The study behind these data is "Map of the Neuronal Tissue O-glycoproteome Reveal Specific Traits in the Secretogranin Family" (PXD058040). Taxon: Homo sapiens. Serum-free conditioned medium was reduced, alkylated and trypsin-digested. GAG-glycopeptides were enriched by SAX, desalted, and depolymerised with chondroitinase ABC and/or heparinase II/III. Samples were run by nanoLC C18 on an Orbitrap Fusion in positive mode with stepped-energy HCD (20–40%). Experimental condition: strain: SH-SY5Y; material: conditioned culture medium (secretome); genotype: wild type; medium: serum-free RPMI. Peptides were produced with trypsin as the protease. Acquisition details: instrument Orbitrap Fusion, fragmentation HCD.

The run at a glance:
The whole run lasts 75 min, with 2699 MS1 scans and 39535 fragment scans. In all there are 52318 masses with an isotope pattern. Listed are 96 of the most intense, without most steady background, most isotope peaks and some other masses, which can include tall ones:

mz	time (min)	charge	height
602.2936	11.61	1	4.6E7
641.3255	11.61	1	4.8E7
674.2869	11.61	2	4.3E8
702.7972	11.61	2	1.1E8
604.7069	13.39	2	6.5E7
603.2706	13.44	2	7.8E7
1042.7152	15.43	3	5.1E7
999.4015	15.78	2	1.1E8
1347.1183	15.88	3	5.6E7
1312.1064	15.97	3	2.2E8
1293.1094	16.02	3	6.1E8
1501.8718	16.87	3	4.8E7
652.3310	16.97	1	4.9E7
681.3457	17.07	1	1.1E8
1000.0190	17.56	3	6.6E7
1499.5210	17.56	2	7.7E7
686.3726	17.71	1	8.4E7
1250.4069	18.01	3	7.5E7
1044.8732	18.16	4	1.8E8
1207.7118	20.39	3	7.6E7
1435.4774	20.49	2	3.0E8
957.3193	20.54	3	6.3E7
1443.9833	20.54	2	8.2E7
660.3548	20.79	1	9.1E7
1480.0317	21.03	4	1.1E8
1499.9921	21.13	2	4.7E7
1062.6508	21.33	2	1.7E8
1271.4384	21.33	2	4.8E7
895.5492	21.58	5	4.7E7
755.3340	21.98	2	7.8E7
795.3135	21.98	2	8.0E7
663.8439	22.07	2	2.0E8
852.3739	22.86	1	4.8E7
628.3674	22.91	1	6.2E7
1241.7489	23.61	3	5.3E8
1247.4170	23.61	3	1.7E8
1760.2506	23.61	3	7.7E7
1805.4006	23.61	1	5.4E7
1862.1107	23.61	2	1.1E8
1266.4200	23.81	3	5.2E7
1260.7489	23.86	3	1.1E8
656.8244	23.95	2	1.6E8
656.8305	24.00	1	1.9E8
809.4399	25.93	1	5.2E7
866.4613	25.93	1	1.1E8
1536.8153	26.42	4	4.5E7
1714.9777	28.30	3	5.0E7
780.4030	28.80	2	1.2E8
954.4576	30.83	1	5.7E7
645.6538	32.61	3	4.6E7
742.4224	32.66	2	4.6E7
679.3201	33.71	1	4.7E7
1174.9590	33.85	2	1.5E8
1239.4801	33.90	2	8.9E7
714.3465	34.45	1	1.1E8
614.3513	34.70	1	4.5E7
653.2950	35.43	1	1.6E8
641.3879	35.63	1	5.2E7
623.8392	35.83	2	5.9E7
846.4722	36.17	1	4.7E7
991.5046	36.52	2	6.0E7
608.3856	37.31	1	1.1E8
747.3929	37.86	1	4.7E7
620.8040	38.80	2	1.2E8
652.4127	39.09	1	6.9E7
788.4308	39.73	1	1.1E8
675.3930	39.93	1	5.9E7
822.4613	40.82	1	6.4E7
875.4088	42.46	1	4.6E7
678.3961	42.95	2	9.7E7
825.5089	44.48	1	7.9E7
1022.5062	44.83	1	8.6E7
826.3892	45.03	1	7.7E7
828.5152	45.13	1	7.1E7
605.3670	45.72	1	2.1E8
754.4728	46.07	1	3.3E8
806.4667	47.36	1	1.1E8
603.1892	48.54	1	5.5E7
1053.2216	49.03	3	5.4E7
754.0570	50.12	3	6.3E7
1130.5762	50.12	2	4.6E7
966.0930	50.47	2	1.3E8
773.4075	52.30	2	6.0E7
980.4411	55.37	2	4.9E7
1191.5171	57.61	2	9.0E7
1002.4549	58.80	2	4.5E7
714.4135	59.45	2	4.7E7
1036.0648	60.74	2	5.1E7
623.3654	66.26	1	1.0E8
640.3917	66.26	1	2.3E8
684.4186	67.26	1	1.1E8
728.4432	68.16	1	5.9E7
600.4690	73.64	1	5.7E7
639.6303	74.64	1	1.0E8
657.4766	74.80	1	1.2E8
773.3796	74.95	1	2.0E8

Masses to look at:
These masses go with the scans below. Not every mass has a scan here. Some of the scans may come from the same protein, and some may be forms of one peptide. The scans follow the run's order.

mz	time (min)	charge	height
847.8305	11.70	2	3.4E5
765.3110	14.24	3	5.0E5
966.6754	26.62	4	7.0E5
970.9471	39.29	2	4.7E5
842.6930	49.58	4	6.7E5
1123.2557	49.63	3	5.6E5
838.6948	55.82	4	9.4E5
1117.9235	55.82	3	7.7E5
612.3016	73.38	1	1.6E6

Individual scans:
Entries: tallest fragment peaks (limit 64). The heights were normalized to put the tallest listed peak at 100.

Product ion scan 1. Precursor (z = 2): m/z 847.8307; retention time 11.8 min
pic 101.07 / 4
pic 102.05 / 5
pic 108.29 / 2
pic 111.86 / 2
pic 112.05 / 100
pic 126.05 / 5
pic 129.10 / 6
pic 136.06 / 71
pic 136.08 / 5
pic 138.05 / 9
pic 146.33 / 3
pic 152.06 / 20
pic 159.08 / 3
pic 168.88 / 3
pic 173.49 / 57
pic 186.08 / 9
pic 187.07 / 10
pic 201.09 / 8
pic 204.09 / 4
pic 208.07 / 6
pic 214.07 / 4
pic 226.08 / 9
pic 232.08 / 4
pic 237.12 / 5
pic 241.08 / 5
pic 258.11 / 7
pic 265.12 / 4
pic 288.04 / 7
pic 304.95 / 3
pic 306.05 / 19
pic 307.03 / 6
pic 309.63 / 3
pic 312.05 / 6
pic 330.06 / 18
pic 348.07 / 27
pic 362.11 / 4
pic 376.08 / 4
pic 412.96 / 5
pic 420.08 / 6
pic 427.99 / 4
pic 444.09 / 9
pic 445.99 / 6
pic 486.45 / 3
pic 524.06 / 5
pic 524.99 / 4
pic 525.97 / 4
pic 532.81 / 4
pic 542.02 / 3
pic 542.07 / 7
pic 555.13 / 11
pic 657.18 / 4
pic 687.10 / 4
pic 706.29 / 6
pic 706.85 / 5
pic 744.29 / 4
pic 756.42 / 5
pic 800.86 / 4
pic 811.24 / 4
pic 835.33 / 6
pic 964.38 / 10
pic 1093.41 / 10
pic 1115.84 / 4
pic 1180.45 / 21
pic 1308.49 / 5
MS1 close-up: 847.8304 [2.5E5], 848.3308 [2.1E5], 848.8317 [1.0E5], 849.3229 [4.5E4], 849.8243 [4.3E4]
Candidates:
#1 GEAEQSEEEADEEDK: high, 90%
From: Microtubule-associated protein 1B (MAP1B, P46821)
Annotation: 101.07 [Imm-Q] | 102.05 [Imm-E] | 129.10 [y1-H2O] | 159.08 [a2] | 187.07 [b2] | 258.11 [b3] | 706.29 [y6] | 835.33 [y7] | 964.38 [y8] | 1093.41 [y9] | 1180.45 [y10] | 1308.49 [y11]

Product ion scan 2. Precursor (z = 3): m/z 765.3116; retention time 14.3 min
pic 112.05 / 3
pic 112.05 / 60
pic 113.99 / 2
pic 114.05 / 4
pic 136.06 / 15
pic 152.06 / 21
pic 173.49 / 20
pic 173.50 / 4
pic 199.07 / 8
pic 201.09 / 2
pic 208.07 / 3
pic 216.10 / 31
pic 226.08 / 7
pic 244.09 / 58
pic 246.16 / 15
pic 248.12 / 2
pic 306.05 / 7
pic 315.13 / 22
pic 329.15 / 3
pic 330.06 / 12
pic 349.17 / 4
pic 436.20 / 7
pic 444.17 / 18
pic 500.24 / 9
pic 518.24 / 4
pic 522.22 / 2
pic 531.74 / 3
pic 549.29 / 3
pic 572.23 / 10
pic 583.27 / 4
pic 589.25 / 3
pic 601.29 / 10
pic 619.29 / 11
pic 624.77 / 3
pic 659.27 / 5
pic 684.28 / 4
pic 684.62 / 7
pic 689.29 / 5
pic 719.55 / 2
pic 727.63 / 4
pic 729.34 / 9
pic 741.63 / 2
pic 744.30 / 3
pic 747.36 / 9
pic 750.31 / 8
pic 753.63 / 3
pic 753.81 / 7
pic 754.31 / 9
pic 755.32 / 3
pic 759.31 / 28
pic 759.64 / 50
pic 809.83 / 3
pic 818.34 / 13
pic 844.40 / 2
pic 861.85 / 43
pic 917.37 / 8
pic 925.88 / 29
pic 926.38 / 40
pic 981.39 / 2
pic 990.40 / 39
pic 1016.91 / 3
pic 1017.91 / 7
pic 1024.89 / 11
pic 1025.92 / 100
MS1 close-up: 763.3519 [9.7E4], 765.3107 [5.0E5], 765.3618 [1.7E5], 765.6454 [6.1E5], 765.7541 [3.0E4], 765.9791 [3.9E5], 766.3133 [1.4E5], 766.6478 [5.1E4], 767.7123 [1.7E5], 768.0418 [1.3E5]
Candidates:
#1 (+57.02)-GEAEQSEEEADEEDKAEDAR: moderate, 65%
#2 GE(+57.02)AEQSEEEADEEDKAEDAR: very low, 5%
The peaks do not settle the modification site.
From: Microtubule-associated protein 1B (MAP1B, P46821), if the peptide is right
Annotation (top candidate): 201.09 [internal EA] | 216.10 [a2] | 226.08 [b2-H2O] | 244.09 [b2] | 246.16 [y2] | 315.13 [b3] | 329.15 [internal AEQ] | 444.17 [b4] | 531.74 [y9^2] | 572.23 [b5] | 589.25 [y10^2] | 624.77 [y11^2] | 659.27 [b6] | 684.28 [y18^3] | 684.62 [y18^3 isotope] | 689.29 [y12^2] | 753.81 [y13^2] | 754.31 [y13^2 isotope] | 759.31 [p-H2O^3] | 759.64 [p-NH3^3] | 809.83 [y14-NH3^2] | 818.34 [y14^2] | 861.85 [y15^2] | 917.37 [y16-NH3^2] | 925.88 [y16^2] | 926.38 [y16^2 isotope] | 981.39 [y17-H2O^2] | 990.40 [y17^2] | 1016.91 [y18-H2O^2] | 1024.89 [b18^2] | 1025.92 [y18^2]

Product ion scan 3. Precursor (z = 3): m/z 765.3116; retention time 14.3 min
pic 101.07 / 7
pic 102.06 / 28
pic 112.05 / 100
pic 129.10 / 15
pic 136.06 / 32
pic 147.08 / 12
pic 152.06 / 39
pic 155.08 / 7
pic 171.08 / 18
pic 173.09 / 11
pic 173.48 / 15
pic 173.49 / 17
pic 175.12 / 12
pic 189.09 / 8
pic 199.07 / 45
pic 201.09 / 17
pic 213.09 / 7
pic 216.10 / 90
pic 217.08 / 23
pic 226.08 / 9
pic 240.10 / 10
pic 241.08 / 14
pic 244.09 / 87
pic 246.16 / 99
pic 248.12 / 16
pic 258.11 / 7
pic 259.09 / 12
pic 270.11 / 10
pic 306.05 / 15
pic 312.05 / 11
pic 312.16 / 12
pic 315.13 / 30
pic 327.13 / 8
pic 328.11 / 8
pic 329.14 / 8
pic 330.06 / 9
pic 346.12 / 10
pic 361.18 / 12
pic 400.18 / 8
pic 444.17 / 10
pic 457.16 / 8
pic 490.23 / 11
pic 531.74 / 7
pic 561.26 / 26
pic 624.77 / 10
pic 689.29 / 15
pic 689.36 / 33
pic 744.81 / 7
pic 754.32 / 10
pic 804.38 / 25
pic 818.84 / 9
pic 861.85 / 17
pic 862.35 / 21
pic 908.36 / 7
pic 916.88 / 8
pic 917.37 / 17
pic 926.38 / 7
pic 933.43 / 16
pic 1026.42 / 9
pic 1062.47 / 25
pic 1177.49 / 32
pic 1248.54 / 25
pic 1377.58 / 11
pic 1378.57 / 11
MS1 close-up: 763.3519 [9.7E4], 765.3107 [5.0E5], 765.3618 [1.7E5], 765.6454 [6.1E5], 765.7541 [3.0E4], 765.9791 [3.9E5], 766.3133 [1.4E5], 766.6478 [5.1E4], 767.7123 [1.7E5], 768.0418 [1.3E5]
Candidates:
#1 (+57.02)-GEAEQSEEEADEEDKAEDAR: moderate, 70%
From: Microtubule-associated protein 1B (MAP1B, P46821), if the peptide is right
Annotation: 101.07 [Imm-Q] | 102.06 [Imm-E] | 173.09 [internal EA-CO] | 175.12 [y1] | 189.09 [internal SE-CO] | 199.07 [internal SE-H2O] | 201.09 [internal EA] | 216.10 [a2] | 217.08 [internal SE] | 226.08 [b2-H2O] | 240.10 [internal EQ-H2O] | 241.08 [internal EE-H2O] | 244.09 [b2] | 246.16 [y2] | 258.11 [internal EQ] | 259.09 [internal EE] | 315.13 [b3] | 328.11 [internal SEE-H2O] | 329.14 [internal AEQ] | 346.12 [internal SEE] | 361.18 [y3] | 444.17 [b4] | 490.23 [y4] | 531.74 [y9^2] | 561.26 [y5] | 624.77 [y11^2] | 689.29 [y12^2] | 689.36 [y6] | 744.81 [y13-H2O^2] | 804.38 [y7] | 861.85 [y15^2] | 862.35 [y15^2 isotope] | 916.88 [y16-H2O^2] | 917.37 [y16-NH3^2] | 933.43 [y8] | 1062.47 [y9] | 1177.49 [y10] | 1248.54 [y11] | 1377.58 [y12] | 1378.57 [y12 isotope]

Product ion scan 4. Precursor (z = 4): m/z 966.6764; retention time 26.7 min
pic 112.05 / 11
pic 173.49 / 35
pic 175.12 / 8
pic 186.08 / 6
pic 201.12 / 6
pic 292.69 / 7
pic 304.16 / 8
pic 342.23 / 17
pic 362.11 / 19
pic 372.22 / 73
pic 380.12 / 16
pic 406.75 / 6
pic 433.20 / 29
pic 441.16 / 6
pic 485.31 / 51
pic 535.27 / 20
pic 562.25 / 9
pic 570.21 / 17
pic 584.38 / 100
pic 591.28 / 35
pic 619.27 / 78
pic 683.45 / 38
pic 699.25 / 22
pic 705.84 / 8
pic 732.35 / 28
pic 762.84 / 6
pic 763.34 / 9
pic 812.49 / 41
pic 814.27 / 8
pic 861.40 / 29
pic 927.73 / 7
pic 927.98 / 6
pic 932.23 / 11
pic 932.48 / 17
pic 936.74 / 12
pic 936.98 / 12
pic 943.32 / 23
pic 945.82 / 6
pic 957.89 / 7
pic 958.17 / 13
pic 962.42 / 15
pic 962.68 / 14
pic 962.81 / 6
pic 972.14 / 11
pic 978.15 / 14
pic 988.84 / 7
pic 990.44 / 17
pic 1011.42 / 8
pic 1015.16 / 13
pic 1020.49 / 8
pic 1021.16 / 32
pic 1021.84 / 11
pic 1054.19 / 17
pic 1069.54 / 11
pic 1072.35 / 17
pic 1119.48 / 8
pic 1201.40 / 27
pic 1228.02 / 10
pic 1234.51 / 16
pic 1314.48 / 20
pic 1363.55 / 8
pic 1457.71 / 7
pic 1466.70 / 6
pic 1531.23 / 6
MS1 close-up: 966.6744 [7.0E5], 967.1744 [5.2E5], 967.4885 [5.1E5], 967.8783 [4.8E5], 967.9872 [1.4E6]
Candidates: not identified

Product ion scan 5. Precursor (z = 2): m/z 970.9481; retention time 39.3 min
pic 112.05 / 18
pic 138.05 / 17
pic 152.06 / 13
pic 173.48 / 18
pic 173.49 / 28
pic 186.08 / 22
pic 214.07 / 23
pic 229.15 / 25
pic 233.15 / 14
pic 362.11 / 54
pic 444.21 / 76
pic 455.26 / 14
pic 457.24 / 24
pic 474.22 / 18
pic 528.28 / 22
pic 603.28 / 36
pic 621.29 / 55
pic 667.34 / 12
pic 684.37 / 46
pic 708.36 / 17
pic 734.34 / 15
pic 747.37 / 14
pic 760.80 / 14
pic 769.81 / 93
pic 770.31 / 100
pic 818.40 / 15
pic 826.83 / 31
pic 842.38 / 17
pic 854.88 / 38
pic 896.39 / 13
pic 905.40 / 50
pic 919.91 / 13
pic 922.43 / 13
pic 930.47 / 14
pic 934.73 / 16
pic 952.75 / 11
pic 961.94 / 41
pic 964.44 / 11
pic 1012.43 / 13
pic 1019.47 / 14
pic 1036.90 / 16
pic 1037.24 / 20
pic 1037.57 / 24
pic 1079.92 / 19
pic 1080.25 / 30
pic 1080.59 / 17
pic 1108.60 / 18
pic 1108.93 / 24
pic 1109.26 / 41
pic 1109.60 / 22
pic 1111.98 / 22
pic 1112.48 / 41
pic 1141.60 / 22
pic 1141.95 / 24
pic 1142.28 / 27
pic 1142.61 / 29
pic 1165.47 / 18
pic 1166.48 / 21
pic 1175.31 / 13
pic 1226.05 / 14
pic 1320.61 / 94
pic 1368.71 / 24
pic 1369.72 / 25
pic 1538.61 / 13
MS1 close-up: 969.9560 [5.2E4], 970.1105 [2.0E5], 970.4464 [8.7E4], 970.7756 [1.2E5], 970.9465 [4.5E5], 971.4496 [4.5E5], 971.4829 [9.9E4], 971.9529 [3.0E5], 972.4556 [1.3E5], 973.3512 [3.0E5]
Candidates:
#1 GTVTDFPGFDERADAETL: moderate, 70%
From: Annexin A5 (ANXA5, P08758), if the peptide is right
Annotation: 233.15 [y2] | 474.22 [b5] | 603.28 [b6-H2O] | 621.29 [b6] | 734.34 [y13^2] | 842.38 [y15^2] | 854.88 [b16^2] | 896.39 [b17-H2O^2] | 905.40 [b17^2] | 922.43 [b9] | 961.94 [p-H2O^2] | 1019.47 [y9] | 1320.61 [y12]

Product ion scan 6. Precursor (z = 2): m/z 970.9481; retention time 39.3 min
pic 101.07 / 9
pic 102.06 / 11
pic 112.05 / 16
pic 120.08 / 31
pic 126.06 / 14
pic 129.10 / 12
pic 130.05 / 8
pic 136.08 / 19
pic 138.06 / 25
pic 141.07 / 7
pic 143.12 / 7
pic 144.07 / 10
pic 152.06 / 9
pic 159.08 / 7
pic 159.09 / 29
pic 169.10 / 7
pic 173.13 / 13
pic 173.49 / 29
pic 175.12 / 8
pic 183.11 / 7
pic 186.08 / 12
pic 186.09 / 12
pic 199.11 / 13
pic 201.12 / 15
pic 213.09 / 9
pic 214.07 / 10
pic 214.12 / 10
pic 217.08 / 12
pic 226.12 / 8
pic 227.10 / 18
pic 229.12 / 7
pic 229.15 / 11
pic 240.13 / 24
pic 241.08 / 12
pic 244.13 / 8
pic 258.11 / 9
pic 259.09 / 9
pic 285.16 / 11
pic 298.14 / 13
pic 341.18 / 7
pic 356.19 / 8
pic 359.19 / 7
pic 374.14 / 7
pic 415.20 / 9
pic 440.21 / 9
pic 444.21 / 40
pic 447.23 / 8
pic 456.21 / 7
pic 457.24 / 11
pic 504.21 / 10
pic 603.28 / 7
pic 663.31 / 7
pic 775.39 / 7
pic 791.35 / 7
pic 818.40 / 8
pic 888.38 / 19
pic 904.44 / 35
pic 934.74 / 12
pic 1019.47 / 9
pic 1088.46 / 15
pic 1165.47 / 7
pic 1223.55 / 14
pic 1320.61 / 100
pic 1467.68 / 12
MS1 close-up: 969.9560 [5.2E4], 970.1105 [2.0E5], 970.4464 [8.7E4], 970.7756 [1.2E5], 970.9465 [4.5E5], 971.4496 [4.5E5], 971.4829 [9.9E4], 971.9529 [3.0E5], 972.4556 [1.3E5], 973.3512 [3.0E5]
Candidates:
#1 GTVTDFPGFDERADAETL: high, 90%
From: Annexin A5 (ANXA5, P08758)
Annotation: 102.06 [Imm-E] | 120.08 [Imm-F] | 141.07 [b2-H2O] | 159.08 [b2] | 240.13 [b3-H2O] | 258.11 [internal ADA] | 341.18 [b4-H2O] | 359.19 [b4] | 456.21 [b5-H2O] | 603.28 [b6-H2O] | 775.39 [y7] | 904.44 [y8] | 1019.47 [y9] | 1223.55 [y11] | 1320.61 [y12] | 1467.68 [y13]

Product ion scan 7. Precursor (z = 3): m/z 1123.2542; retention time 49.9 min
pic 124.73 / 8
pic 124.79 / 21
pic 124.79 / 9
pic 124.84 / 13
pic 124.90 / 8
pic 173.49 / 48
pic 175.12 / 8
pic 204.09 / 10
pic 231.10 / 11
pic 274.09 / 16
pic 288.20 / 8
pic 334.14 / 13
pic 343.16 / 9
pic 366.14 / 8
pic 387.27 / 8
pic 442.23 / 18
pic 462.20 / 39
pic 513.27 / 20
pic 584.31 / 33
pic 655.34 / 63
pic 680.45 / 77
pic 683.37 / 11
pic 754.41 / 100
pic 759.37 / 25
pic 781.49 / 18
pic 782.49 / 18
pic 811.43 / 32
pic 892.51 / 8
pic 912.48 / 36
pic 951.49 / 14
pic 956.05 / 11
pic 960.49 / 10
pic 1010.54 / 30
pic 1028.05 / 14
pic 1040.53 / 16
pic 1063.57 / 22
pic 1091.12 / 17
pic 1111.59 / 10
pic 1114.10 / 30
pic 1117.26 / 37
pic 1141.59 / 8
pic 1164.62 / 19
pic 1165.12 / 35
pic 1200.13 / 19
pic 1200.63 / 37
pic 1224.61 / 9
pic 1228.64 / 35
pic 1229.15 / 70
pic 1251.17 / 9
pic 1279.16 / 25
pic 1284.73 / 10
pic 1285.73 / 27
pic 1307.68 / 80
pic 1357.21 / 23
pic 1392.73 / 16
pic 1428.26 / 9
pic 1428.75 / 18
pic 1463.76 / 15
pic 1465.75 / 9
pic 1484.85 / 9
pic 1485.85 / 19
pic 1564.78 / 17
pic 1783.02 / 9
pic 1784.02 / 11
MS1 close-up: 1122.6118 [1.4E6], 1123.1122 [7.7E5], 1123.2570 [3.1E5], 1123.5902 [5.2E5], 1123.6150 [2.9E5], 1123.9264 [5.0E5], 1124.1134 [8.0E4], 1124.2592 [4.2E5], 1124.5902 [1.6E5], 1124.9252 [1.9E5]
Candidates:
#1 AAEAVAAAVGTGATTAAVM(+15.99)AAAGIAAIGPAKELEAER: high, 90%
From: Microtubule-associated protein 1B (MAP1B, P46821)
Annotation: 175.12 [y1] | 343.16 [b4] | 442.23 [b5] | 513.27 [b6] | 584.31 [b7] | 655.34 [b8] | 754.41 [b9] | 811.43 [b10] | 912.48 [b11] | 951.49 [b12-H2O] | 1028.05 [y21^2] | 1040.53 [b13] | 1063.57 [y22^2] | 1114.10 [y23^2] | 1117.26 [p-H2O^3] | 1141.59 [b14] | 1164.62 [y24^2] | 1165.12 [y24^2 isotope] | 1200.13 [y25^2] | 1200.63 [y25^2 isotope] | 1224.61 [b15-H2O] | 1228.64 [y26^2] | 1229.15 [y26^2 isotope] | 1279.16 [y27^2] | 1307.68 [y28^2] | 1357.21 [y29^2] | 1392.73 [y30^2] | 1428.26 [y31^2] | 1428.75 [y31^2 isotope] | 1463.76 [y32^2] | 1465.75 [b18-H2O]
Looks chimeric with: M(+15.99)SVQPTVSLGGFEITPPVVLR (2+), giving 288.20 [y2] | 334.14 [b3] | 387.27 [y3] | 462.20 [b4] | 680.45 [y6] | 759.37 [b7] | 781.49 [y7] | 1284.73 [y12] | 1484.85 [y14]

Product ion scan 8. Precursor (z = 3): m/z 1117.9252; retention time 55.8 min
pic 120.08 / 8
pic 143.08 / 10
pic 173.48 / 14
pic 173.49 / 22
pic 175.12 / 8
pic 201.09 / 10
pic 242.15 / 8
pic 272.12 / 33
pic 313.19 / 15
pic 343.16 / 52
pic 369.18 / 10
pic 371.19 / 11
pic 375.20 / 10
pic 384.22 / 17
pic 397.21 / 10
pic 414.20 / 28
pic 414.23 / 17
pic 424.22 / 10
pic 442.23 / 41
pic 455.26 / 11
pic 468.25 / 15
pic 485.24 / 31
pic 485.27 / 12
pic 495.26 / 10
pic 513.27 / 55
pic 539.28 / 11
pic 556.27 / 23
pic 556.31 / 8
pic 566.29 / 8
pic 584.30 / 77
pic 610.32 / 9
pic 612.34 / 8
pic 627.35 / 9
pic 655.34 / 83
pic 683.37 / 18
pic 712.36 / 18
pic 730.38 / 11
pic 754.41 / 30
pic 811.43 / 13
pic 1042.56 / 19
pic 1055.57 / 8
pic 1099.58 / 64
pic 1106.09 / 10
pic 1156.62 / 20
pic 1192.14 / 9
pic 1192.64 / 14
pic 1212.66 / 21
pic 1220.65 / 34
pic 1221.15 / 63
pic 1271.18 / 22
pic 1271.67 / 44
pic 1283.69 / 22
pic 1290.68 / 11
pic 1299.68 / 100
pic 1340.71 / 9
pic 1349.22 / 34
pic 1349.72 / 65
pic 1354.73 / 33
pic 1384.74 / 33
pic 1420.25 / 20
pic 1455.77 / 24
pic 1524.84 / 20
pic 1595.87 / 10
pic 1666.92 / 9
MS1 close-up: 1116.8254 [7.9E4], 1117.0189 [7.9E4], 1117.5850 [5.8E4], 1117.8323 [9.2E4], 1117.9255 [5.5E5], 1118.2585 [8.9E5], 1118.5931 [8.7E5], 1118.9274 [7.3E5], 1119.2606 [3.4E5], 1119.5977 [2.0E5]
Compared with scan 7, this peptide measures about 15.99 Da lighter. Recurring here: that scan's b4, b5, b6, b7, b8, b9, b10 and y1. Moved by the same mass, divided by the ion's charge: that scan's y22^2 to 1055.57, y23^2 to 1106.09, y24^2 to 1156.62, y25^2 to 1192.14, y26^2 to 1220.65.
Candidates:
#1 AAEAVAAAVGTGATTAAVMAAAGIAAIGPAKELEAER: very high, 99%
From: Microtubule-associated protein 1B (MAP1B, P46821)
Annotation: 143.08 [b2] | 175.12 [y1] | 201.09 [internal AE] | 242.15 [internal AVA] | 272.12 [b3] | 313.19 [internal AVAA] | 343.16 [b4] | 371.19 [internal AEAV] | 375.20 [y3] | 414.23 [a5] | 424.22 [b5-H2O] | 442.23 [b5] | 485.27 [a6] | 495.26 [b6-H2O] | 513.27 [b6] | 556.31 [a7] | 566.29 [b7-H2O] | 584.30 [b7] | 627.35 [a8] | 655.34 [b8] | 754.41 [b9] | 811.43 [b10] | 1042.56 [y9] | 1055.57 [y22^2] | 1099.58 [y10] | 1106.09 [y23^2] | 1156.62 [y24^2] | 1192.14 [y25^2] | 1192.64 [y25^2 isotope] | 1212.66 [y11] | 1220.65 [y26^2] | 1221.15 [y26^2 isotope] | 1271.18 [y27^2] | 1271.67 [y27^2 isotope] | 1283.69 [y12] | 1290.68 [y28-H2O^2] | 1299.68 [y28^2] | 1340.71 [y29-NH3^2] | 1349.22 [y29^2] | 1349.72 [y29^2 isotope] | 1354.73 [y13] | 1384.74 [y30^2] | 1420.25 [y31^2] | 1455.77 [y32^2] | 1524.84 [y15] | 1595.87 [y16] | 1666.92 [y17]

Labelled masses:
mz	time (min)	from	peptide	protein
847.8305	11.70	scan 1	GEAEQSEEEADEEDK	MAP1B
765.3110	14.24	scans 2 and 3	(+57.02)-GEAEQSEEEADEEDKAEDAR (uncertain)	MAP1B, if the peptide is right
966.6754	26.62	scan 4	unlabelled	-
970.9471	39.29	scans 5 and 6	GTVTDFPGFDERADAETL	ANXA5
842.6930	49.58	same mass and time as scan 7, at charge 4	AAEAVAAAVGTGATTAAVM(+15.99)AAAGIAAIGPAKELEAER	MAP1B
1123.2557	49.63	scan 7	AAEAVAAAVGTGATTAAVM(+15.99)AAAGIAAIGPAKELEAER	MAP1B
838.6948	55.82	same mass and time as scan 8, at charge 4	AAEAVAAAVGTGATTAAVMAAAGIAAIGPAKELEAER	MAP1B
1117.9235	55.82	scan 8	AAEAVAAAVGTGATTAAVMAAAGIAAIGPAKELEAER	MAP1B
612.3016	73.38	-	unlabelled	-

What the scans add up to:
- Scans 1, 7 and 8: 2 peptides of Microtubule-associated protein 1B (MAP1B, P46821). These scans cover residues 791-827 and 1011-1025 of its 2468 residues. Scans 2 and 3 may belong here too.